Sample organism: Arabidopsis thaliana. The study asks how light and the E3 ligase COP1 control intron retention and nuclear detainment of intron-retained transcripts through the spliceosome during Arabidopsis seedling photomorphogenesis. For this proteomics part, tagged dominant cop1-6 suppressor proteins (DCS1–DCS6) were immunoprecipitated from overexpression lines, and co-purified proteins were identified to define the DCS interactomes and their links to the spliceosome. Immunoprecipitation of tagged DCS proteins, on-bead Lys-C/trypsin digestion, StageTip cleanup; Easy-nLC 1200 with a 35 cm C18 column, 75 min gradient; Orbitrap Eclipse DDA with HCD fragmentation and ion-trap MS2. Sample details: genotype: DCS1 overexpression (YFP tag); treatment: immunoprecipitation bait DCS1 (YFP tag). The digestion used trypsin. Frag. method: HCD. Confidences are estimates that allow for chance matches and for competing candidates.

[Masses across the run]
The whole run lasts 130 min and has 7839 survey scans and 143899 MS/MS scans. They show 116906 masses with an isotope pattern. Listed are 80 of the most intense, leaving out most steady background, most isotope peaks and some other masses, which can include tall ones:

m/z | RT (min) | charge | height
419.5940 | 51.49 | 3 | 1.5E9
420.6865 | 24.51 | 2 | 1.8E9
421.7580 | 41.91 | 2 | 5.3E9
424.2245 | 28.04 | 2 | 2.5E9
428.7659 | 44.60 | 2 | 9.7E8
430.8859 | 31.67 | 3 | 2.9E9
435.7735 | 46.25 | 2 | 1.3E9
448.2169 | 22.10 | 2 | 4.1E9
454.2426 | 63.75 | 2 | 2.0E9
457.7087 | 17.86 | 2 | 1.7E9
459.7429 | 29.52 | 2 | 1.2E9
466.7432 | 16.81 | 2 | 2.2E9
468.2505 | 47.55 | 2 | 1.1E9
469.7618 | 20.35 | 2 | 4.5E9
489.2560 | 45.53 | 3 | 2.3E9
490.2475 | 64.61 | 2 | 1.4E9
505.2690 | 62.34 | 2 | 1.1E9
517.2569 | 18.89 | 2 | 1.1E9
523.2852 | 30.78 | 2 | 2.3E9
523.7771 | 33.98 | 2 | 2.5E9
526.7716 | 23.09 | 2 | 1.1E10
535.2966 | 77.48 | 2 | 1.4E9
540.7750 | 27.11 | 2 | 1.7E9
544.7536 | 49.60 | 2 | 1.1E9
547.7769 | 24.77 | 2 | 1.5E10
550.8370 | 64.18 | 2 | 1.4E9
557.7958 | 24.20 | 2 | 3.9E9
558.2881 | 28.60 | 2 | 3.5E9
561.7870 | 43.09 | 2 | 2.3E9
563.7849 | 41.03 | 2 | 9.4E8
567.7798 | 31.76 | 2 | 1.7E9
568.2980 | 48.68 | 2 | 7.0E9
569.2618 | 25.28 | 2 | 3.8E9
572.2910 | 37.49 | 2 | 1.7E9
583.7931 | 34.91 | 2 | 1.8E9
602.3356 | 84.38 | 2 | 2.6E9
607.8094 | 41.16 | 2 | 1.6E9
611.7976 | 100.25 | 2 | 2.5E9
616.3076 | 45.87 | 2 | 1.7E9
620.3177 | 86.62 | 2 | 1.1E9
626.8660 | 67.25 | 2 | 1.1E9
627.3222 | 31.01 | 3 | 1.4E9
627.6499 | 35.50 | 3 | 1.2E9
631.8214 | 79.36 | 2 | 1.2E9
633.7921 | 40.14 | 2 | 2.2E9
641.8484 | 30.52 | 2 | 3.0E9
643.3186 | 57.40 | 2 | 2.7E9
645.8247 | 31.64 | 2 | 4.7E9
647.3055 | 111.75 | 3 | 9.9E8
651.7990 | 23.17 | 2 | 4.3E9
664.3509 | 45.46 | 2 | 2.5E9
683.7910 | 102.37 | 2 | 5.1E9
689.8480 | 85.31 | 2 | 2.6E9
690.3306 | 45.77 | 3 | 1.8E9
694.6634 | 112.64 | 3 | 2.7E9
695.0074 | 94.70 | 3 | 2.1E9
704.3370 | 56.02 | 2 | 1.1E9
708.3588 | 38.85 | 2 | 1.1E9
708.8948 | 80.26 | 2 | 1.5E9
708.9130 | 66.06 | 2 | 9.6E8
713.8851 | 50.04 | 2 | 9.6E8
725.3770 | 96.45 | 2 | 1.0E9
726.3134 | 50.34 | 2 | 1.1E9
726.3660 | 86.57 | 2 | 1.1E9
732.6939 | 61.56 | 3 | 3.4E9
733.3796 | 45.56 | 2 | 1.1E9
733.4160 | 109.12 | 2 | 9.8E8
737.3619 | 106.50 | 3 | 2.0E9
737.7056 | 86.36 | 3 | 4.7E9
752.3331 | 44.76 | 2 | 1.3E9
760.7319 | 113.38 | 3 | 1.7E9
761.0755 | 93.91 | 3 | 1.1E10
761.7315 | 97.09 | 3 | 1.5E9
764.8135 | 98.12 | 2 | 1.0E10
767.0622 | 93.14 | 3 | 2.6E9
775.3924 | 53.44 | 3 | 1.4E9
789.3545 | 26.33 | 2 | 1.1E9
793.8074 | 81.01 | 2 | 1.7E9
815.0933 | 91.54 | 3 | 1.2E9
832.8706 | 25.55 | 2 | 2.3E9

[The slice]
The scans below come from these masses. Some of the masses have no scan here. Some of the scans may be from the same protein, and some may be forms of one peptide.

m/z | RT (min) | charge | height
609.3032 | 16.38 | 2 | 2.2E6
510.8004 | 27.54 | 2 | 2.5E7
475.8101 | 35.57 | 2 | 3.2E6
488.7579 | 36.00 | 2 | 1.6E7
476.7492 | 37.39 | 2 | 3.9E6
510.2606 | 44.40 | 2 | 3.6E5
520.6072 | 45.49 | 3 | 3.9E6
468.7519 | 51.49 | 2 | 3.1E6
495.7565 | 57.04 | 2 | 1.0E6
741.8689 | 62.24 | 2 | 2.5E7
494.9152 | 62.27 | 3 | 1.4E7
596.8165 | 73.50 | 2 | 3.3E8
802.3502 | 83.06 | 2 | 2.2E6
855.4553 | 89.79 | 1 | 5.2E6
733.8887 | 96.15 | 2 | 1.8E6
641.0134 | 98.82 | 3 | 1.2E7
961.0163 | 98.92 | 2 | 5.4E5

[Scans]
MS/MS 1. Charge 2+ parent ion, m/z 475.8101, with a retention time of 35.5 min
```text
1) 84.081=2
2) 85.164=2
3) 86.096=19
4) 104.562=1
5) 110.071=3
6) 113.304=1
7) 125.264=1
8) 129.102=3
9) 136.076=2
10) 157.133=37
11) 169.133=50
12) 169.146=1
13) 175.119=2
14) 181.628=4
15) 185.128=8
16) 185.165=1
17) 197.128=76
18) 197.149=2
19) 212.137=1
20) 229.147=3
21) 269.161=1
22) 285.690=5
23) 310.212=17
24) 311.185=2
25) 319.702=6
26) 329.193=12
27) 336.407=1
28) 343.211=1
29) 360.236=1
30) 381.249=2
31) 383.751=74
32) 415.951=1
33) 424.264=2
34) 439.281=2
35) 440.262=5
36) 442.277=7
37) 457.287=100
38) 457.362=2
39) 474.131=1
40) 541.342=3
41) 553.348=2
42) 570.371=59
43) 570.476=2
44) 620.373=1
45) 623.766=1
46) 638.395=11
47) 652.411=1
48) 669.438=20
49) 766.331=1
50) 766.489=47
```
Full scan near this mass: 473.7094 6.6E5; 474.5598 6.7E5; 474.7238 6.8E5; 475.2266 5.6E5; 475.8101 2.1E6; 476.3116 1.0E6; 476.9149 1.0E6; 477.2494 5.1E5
Fragment ions:
K-NH3 immonium	84.081
L/I immonium	86.096
y1-H2O	129.102
a2	157.133
int. PV-CO	169.133
b2	185.128
int. PV	197.128
y4^2	229.147
y5^2	285.690
int. IPV	310.212
int. PGR	311.185
y3-NH3	343.211
y3	360.236
b4	381.249
y7^2	383.751
int. IPGR	424.264
y4-NH3	440.262
y4	457.287
y5-NH3	553.348
y5	570.371
y6-NH3	652.411
y6	669.438
y7	766.489
Proposed peptide: AIPVIPGRK (high)

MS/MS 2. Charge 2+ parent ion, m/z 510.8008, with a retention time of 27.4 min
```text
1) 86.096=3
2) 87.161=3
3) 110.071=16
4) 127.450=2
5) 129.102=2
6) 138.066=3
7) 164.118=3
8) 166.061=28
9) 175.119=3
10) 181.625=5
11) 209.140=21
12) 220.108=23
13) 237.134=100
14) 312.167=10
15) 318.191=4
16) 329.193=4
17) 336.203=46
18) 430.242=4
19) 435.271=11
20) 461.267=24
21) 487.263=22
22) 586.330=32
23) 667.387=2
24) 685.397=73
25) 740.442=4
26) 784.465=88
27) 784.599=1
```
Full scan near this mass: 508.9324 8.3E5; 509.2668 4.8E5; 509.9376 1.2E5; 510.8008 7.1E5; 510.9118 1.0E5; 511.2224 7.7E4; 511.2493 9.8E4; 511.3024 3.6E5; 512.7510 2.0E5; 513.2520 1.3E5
Fragment ions:
H immonium	110.071
y1	175.119
a2	209.140
b2	237.134
y3-NH3	312.167
b3-H2O	318.191
y3	329.193
b3	336.203
y4	430.242
b4	435.271
y9^2	461.267
y5	487.263
y6	586.330
y7-H2O	667.387
y7	685.397
y8	784.465
Proposed peptide: VHVVVGTPGR (high)

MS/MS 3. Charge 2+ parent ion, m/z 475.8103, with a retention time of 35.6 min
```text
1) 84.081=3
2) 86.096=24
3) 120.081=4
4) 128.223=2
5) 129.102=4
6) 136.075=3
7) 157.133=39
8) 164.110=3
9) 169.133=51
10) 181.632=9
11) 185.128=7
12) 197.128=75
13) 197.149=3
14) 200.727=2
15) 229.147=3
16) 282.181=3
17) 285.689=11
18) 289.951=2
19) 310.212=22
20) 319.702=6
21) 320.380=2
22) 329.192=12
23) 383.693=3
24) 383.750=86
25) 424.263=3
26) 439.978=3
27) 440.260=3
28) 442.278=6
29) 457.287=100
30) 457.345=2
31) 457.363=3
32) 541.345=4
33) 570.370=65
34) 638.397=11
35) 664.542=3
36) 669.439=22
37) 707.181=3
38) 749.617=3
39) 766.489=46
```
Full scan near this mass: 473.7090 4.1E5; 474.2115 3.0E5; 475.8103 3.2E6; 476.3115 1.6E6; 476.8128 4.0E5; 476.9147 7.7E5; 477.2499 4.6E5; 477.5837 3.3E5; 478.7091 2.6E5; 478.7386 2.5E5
Same precursor as scan 1 and at about the same time. Recurring here: that scan's b2, y4, y4^2, y5, y5^2, y6, y7 and y7^2.
Fragment ions:
K-NH3 immonium	84.081
L/I immonium	86.096
y1-H2O	129.102
a2	157.133
int. PV-CO	169.133
b2	185.128
int. PV	197.128
y4^2	229.147
b3	282.181
y5^2	285.689
int. IPV	310.212
y7^2	383.750
int. IPGR	424.263
y4-NH3	440.260
y4	457.287
y5	570.370
y6	669.439
y7	766.489
Proposed peptide: AIPVIPGRK (high)

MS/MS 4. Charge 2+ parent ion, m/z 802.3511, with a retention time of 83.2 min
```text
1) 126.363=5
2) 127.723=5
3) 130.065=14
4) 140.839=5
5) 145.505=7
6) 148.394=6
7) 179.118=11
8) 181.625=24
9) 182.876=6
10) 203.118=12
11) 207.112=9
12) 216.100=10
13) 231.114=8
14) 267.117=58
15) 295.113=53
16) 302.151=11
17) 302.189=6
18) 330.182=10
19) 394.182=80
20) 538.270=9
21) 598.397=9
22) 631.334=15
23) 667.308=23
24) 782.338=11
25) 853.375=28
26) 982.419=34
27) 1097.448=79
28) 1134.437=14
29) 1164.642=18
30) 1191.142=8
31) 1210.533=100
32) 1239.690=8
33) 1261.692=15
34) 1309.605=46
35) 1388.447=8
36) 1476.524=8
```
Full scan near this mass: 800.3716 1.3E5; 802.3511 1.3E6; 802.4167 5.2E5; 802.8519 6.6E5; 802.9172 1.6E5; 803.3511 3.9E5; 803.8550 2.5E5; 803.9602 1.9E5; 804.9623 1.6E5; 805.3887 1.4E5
Fragment ions:
b2-CH4SO	231.114
a2	267.117
b2	295.113
b3-CH4SO	330.182
b3	394.182
y4	538.270
y5	667.308
y6	782.338
y7	853.375
y8	982.419
y9	1097.448
y10	1210.533
y11	1309.605
Proposed peptide: M(ox)FVLDEADEM(diox)LSR (medium)

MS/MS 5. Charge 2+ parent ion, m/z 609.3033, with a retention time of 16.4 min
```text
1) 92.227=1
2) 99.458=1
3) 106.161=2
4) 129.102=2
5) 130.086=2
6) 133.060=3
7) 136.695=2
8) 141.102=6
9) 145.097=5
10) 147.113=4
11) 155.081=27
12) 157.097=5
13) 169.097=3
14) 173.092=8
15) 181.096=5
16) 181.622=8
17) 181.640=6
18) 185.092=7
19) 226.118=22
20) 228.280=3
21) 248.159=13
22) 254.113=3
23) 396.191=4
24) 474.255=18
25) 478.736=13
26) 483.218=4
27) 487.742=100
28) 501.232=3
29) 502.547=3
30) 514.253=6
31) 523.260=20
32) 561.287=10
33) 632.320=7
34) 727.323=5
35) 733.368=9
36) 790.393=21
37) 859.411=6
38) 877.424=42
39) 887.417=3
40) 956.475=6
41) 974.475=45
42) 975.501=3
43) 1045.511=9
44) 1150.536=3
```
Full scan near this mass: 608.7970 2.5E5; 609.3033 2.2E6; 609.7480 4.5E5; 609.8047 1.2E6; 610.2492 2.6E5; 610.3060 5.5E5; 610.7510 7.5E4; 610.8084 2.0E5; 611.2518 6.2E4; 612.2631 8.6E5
Fragment ions:
y1-H2O	129.102
y1-NH3	130.086
int. AP-CO	141.102
a2	145.097
y1	147.113
b2-H2O	155.081
int. PS-CO	157.097
int. AP	169.097
b2	173.092
int. PS	185.092
b3-H2O	226.118
y2	248.159
y4	474.255
y10-H2O^2	478.736
y10^2	487.742
int. PSGTAS	501.232
y11-H2O^2	514.253
y11^2	523.260
y5	561.287
y6	632.320
y7	733.368
y8	790.393
y9-H2O	859.411
y9	877.424
y10	974.475
y11	1045.511
Proposed peptide: ATAPSGTASPETK (high)

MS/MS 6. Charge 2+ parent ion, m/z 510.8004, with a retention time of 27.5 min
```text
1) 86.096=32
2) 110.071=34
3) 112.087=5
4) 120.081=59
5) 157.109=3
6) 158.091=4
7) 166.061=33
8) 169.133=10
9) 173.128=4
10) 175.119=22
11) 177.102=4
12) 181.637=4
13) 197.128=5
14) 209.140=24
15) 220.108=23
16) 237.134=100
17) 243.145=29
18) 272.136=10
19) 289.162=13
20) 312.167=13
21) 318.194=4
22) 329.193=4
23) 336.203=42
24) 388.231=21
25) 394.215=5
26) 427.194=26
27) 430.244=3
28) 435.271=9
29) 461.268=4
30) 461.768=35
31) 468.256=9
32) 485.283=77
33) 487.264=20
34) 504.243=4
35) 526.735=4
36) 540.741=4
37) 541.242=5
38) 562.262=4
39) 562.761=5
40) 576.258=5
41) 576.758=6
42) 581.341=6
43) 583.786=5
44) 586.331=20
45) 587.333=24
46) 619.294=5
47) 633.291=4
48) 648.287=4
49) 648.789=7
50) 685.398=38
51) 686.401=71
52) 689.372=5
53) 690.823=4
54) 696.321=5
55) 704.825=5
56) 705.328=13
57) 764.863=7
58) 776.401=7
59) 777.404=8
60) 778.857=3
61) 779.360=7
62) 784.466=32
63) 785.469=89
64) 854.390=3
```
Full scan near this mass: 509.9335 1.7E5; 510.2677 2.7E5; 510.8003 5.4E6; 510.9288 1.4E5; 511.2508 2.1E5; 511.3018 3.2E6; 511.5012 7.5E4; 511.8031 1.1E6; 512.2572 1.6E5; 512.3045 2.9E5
Same precursor as scan 2 and at about the same time. Shared peaks include scan 2's y1, y3, y4, y5, y6, y7, y8 and y9^2.
Fragment ions:
H immonium	110.071
R-NH3 immonium	112.087
y1-H2O	157.109
y1-NH3	158.091
y1	175.119
a2	209.140
b2	237.134
y3-NH3	312.167
b3-H2O	318.194
y3	329.193
b3	336.203
y4	430.244
b4	435.271
y9^2	461.268
y5	487.264
y6	586.331
y7	685.398
y8	784.466
Proposed peptide: VHVVVGTPGR (high)

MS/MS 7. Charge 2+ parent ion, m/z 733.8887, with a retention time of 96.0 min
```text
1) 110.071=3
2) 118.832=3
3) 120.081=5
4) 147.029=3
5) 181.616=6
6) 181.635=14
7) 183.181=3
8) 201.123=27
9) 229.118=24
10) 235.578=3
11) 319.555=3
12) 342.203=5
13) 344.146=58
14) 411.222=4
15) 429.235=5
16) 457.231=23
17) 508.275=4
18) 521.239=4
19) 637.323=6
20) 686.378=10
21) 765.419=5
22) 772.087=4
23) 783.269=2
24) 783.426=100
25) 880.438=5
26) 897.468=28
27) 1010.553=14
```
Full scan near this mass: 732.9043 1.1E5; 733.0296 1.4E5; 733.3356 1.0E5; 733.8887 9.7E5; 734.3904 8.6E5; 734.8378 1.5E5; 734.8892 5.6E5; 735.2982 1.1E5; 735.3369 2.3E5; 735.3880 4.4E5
Fragment ions:
a2	201.123
b2	229.118
int. IDL	342.203
b3	344.146
int. PAEL	411.222
a4	429.235
b4	457.231
int. PPAEL	508.275
int. PPAELE	637.323
y6	686.378
y7-H2O	765.419
y7	783.426
y8-NH3	880.438
y8	897.468
y9	1010.553
Proposed peptide: DIDLLNPPAELEK (high)

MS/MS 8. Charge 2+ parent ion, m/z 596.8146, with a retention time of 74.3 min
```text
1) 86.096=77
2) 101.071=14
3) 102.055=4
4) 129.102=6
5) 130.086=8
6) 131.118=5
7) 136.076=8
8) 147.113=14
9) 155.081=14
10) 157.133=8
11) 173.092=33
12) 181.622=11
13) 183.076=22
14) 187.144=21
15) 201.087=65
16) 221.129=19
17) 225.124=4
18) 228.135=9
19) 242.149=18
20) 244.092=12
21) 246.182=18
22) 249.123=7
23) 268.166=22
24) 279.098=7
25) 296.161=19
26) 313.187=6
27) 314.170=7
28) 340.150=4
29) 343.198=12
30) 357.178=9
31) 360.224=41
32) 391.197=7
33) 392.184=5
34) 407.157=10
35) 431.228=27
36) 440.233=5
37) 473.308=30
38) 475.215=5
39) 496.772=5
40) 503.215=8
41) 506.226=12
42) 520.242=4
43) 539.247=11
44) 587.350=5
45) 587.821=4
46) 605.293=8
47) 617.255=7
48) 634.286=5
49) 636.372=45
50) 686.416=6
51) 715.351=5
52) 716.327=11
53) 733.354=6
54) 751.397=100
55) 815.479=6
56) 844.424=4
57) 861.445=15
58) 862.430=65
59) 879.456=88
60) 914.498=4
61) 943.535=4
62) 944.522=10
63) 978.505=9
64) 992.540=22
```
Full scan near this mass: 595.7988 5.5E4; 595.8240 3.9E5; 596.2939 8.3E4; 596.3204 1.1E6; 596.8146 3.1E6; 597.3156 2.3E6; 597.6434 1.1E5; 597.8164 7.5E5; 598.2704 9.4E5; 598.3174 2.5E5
Fragment ions:
L/I immonium	86.096
Q immonium	101.071
a1	102.055
y1-H2O	129.102
y1-NH3	130.086
Y immonium	136.076
y1	147.113
a2	173.092
b2-H2O	183.076
b2	201.087
int. LN	228.135
int. IQ	242.149
int. QD	244.092
y2	246.182
int. DY	279.098
b3-H2O	296.161
int. AIQ	313.187
b3	314.170
y3-NH3	343.198
int. IQD	357.178
y3	360.224
int. YLN	391.197
int. DYL	392.184
int. QDY	407.157
y7-H2O^2	431.228
y7^2	440.233
y4	473.308
y8^2	496.772
int. DYLN	506.226
int. IQDY	520.242
b5-H2O	539.247
y5	636.372
y6	751.397
y7-H2O	861.445
y7-NH3	862.430
y7	879.456
y8	992.540
Proposed peptide: EAIQDYLNVK (high)

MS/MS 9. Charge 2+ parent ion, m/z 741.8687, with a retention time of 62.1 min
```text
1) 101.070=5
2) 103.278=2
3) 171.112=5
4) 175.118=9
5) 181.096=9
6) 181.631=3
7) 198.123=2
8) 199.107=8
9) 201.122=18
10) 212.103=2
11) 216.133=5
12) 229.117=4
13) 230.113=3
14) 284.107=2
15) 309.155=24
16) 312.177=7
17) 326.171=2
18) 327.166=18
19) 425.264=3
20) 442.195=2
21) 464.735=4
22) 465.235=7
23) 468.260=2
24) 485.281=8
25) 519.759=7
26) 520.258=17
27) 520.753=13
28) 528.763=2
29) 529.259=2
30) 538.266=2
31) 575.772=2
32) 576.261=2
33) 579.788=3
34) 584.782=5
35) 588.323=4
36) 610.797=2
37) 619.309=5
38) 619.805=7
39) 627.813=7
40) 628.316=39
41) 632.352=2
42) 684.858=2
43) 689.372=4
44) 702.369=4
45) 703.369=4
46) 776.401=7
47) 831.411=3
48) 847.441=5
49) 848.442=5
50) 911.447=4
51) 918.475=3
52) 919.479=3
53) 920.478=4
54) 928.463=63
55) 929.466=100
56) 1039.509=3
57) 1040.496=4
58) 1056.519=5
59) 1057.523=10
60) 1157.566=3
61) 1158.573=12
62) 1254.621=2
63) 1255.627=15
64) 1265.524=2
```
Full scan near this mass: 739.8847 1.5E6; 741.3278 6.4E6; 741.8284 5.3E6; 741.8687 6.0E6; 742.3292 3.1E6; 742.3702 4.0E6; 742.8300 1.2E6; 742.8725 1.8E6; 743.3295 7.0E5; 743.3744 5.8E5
Fragment ions:
Q immonium	101.070
y1	175.118
a2	201.122
b2	229.117
int. PTQ-H2O	309.155
y2	312.177
b3	326.171
int. PTQ	327.166
y3	425.264
y7^2	464.735
y8-H2O^2	519.759
y8^2	528.763
y4	588.323
y10^2	627.813
y5	702.369
y6	831.411
y7	928.463
y8	1056.519
y9	1157.566
y10	1254.621
Proposed peptide: DLPTQPENYLHR (high)

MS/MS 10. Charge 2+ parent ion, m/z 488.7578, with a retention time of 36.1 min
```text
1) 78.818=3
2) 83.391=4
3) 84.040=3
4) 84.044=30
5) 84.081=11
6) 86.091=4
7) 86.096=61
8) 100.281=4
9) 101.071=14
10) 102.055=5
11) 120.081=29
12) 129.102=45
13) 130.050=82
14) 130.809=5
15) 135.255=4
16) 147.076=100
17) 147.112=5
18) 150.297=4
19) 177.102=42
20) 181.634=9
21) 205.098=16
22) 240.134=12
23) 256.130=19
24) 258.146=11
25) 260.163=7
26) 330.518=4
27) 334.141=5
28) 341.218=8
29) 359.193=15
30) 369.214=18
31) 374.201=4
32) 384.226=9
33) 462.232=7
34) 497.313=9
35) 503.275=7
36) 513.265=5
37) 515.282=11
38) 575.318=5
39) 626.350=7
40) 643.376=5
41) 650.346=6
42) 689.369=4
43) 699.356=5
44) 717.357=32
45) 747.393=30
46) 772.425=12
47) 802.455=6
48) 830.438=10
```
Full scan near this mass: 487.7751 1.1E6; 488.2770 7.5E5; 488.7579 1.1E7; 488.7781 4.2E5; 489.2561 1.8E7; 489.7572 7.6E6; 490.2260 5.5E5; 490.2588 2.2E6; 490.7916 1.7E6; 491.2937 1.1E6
Fragment ions:
E-H2O immonium	84.044
K-NH3 immonium	84.081
L/I immonium	86.096
Q immonium	101.071
E immonium	102.055
F immonium	120.081
y1-NH3	130.050
y1	147.076
a2	177.102
b2	205.098
int. EK-H2O	240.134
int. PSA	256.130
int. EK	258.146
y2	260.163
b3	334.141
int. PSAI	369.214
int. KPSA	384.226
b4	462.232
y5	515.282
y6-NH3	626.350
y6	643.376
b7-H2O	699.356
b7	717.357
y7	772.425
b8	830.438
Proposed peptide: GFEKPSAIQ (high)

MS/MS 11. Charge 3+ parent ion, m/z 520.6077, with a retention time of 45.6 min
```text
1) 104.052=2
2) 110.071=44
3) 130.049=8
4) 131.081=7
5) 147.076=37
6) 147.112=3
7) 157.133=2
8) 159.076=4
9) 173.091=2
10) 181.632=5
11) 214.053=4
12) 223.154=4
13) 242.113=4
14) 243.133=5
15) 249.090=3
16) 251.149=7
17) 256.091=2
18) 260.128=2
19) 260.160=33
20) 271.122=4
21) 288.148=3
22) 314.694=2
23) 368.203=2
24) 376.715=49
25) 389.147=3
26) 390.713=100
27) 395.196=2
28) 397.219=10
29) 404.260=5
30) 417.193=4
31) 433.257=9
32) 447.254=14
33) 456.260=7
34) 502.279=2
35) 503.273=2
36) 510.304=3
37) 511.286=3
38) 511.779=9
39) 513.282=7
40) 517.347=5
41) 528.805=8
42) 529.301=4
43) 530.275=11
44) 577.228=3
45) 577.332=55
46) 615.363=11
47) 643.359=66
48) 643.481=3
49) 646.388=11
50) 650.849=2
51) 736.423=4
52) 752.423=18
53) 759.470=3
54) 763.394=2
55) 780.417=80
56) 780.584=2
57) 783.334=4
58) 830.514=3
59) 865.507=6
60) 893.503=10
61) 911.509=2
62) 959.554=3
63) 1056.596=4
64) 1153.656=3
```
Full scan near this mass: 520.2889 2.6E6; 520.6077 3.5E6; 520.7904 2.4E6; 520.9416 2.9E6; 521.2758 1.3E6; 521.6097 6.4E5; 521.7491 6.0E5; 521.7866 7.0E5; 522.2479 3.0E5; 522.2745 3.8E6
Fragment ions:
M immonium	104.052
a2	131.081
y1	147.112
b2	159.076
b3-H2O	242.113
b3	260.128
y5-H2O^2	314.694
b4-H2O	389.147
y3	404.260
y4	517.347
y9^2	528.805
y10^2	577.332
y5	646.388
y11^2	650.849
y6	759.470
b8-H2O	783.334
y7	830.514
y8	959.554
y9	1056.596
y10	1153.656
Proposed peptide: SATM(ox)PPEALEITRK (high)

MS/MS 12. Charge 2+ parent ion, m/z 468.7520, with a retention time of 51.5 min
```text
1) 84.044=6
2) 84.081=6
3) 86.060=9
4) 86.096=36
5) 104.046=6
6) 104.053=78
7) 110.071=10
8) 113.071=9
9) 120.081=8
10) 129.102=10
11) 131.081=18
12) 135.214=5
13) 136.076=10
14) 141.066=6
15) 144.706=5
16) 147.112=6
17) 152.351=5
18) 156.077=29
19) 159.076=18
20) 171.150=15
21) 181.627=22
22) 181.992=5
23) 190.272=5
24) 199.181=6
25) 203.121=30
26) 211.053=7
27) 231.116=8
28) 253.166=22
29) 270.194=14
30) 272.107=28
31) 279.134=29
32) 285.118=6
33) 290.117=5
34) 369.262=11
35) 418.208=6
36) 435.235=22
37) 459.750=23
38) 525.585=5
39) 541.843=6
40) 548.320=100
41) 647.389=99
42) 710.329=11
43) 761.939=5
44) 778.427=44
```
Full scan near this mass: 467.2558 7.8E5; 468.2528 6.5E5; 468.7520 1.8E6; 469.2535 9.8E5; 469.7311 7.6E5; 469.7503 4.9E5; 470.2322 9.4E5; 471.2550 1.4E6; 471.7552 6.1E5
Fragment ions:
L/I immonium	86.096
M immonium	104.053
a2	131.081
Y immonium	136.076
b2-H2O	141.066
b2	159.076
int. MV-CO	203.121
int. MV	231.116
int. IR	270.194
b3-H2O	272.107
y2	279.134
b3	290.117
int. VIR	369.262
y3-NH3	418.208
y3	435.235
precursor-H2O^2	459.750
y4	548.320
y5	647.389
y6	778.427
Proposed peptide: GTMVIRPY (high)

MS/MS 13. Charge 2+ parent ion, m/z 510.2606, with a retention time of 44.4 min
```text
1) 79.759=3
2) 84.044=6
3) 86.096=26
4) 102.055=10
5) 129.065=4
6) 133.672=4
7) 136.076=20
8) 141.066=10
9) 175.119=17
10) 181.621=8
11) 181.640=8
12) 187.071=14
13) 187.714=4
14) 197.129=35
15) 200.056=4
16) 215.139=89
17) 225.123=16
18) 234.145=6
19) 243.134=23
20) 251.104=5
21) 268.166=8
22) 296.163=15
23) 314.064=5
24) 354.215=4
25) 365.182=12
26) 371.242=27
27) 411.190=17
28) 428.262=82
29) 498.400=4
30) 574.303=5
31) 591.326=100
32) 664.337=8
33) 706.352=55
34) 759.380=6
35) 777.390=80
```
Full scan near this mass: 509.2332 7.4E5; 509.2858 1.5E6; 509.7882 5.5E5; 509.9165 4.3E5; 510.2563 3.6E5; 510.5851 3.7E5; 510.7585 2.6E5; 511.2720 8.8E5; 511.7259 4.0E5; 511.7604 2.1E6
Fragment ions:
E-H2O immonium	84.044
L/I immonium	86.096
a1	102.055
Y immonium	136.076
y1	175.119
int. AD	187.071
int. PV	197.129
a2	215.139
b2-H2O	225.123
b2	243.134
y5^2	296.163
y3-NH3	354.215
y3	371.242
b4-H2O	411.190
y4	428.262
y5-NH3	574.303
y5	591.326
y6	706.352
y7-H2O	759.380
y7	777.390
Proposed peptide: ELADYGPVR (high)

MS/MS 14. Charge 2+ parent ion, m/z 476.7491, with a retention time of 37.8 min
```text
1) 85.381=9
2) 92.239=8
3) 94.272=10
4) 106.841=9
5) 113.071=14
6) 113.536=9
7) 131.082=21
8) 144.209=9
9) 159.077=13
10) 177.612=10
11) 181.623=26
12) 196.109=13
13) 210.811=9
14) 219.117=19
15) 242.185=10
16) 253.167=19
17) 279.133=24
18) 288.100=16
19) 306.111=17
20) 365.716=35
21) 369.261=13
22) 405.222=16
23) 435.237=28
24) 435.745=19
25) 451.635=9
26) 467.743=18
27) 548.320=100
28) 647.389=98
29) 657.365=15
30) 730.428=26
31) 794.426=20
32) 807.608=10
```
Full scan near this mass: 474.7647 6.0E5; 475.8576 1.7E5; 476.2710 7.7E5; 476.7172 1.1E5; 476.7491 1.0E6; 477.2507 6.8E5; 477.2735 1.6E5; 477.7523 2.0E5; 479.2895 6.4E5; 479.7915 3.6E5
Relative to scan 12, the neutral mass is about 15.99 Da heavier. The peaks in common include that scan's b2, y2, y3, y4 and y5. Shifted by that mass: that scan's b3 to 306.111, y6 to 794.426.
Fragment ions:
a2	131.082
b2	159.077
y2	279.133
b3-H2O	288.100
b3	306.111
int. VIR	369.261
y3	435.237
precursor-H2O^2	467.743
y4	548.320
y5	647.389
y6-CH4SO	730.428
y6	794.426
Proposed peptide: GTM(ox)VIRPY (high)

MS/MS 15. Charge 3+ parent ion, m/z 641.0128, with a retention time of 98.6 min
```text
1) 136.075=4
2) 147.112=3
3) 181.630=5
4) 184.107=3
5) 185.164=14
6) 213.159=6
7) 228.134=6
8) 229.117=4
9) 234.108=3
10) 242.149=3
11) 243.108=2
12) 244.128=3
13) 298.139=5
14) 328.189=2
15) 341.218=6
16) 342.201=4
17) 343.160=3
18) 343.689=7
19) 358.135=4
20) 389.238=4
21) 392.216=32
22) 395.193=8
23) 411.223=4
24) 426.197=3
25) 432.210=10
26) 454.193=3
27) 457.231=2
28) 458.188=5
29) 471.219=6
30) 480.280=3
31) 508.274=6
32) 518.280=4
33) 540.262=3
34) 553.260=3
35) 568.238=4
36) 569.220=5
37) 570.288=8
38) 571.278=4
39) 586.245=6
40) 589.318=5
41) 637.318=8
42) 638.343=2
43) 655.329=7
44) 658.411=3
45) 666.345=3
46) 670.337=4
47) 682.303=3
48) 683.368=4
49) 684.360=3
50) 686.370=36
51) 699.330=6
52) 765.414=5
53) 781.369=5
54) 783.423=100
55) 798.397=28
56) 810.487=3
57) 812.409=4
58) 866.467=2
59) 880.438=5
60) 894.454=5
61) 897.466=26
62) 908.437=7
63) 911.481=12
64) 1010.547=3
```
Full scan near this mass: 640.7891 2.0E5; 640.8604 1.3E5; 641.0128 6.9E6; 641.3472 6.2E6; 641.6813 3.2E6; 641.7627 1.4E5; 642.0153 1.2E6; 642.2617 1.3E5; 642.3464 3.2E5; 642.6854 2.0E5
Relative to scan 7, this peptide measures about 454.25 Da heavier. Shared peaks include that scan's y6, y7, y8 and y9. Moved by the same mass: scan 7's b2 to 683.368 (b6 here), b3 to 798.397 (b7 here), b4 to 911.481 (b8 here).
Fragment ions:
y1	147.112
a2	185.164
b2	213.159
int. LN	228.134
int. DI	229.117
int. LQ	242.149
int. QN	243.108
int. PAE	298.139
b3	341.218
int. IDL	342.201
int. NDI	343.160
y6^2	343.689
int. QND	358.135
y3	389.238
y7^2	392.216
int. PPAE	395.193
int. PAEL	411.223
int. DIDL	457.231
int. NDID	458.188
int. LQND	471.219
int. PPAEL	508.274
y4	518.280
int. PAELE	540.262
b5-NH3	553.260
b5	570.288
y5	589.318
int. PPAELE	637.318
b6-NH3	666.345
b6	683.368
y6	686.370
y7-H2O	765.414
b7-NH3	781.369
y7	783.423
b7	798.397
y8-NH3	880.438
b8-NH3	894.454
y8	897.466
b8	911.481
y9	1010.547
Proposed peptide: VLQNDIDLLNPPAELEK (high)

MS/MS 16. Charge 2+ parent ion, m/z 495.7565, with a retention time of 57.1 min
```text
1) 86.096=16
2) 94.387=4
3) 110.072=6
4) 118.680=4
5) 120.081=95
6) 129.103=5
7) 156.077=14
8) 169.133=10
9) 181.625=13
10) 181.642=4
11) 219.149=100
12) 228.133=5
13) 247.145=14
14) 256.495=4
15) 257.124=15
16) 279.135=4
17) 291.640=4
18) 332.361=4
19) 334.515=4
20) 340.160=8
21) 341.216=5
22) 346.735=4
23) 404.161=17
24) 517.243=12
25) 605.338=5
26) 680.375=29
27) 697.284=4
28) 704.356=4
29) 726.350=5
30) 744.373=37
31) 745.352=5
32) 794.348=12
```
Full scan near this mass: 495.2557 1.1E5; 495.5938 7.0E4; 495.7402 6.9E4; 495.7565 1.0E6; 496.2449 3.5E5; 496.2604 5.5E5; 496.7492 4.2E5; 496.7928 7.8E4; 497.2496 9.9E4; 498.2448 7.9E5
Fragment ions:
L/I immonium	86.096
H immonium	110.072
F immonium	120.081
y1	156.077
a2	219.149
int. GGI	228.133
b2	247.145
y2	257.124
y3-CH4SO	340.160
int. GGII	341.216
y3	404.161
y4	517.243
y7-CH4SO	680.375
y7	744.373
Proposed peptide: FVGGIIM(ox)TH (high)

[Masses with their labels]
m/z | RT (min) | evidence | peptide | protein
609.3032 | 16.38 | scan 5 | ATAPSGTASPETK | OVA6
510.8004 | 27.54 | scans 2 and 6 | VHVVVGTPGR | TIF4A-2 (or a close relative)
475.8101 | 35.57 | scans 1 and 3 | AIPVIPGRK | OVA6
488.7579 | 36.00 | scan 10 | GFEKPSAIQ | TIF4A-2 (or a close relative)
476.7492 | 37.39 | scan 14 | GTM(ox)VIRPY | OVA6
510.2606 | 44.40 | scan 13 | ELADYGPVR | OVA6
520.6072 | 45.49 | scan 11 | SATM(ox)PPEALEITRK | TIF4A-2 (or a close relative)
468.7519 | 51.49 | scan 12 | GTMVIRPY | OVA6
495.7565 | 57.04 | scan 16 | FVGGIIM(ox)TH | OVA6
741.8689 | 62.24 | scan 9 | DLPTQPENYLHR | TIF4A-2 (or a close relative)
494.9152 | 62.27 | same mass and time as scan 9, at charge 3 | DLPTQPENYLHR | TIF4A-2 (or a close relative)
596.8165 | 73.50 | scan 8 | EAIQDYLNVK | OVA6
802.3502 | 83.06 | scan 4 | M(ox)FVLDEADEM(diox)LSR (uncertain) | TIF4A-2 (or a close relative), if the peptide is right
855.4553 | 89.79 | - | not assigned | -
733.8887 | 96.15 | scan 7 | DIDLLNPPAELEK | RPS27A (or a close relative)
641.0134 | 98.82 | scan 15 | VLQNDIDLLNPPAELEK | RPS27A (or a close relative)
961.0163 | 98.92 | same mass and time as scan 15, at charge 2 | VLQNDIDLLNPPAELEK | RPS27A (or a close relative)

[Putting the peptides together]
- Scans 1, 3, 5, 8, 12, 13, 14 and 16: 6 peptides of Proline--tRNA ligase, chloroplastic/mitochondrial (OVA6, Q9FYR6). These scans cover residues 41-53, 85-101, 107-116, 250-258 and 324-332 of its 543 residues.
- Scans 2, 6, 9, 10 and 11: 4 peptides of Eukaryotic initiation factor 4A-2 (TIF4A-2, P41377). These scans cover residues 58-66, 158-167, 219-232 and 354-365 of its 412 residues. Each could also come from a close relative. Scan 4 may belong here too.
- Scans 7 and 15: 2 peptides of Small ribosomal subunit protein eS27z (RPS27A, O64650). These scans cover residues 2-18 of its 84 residues. Each could also come from a close relative.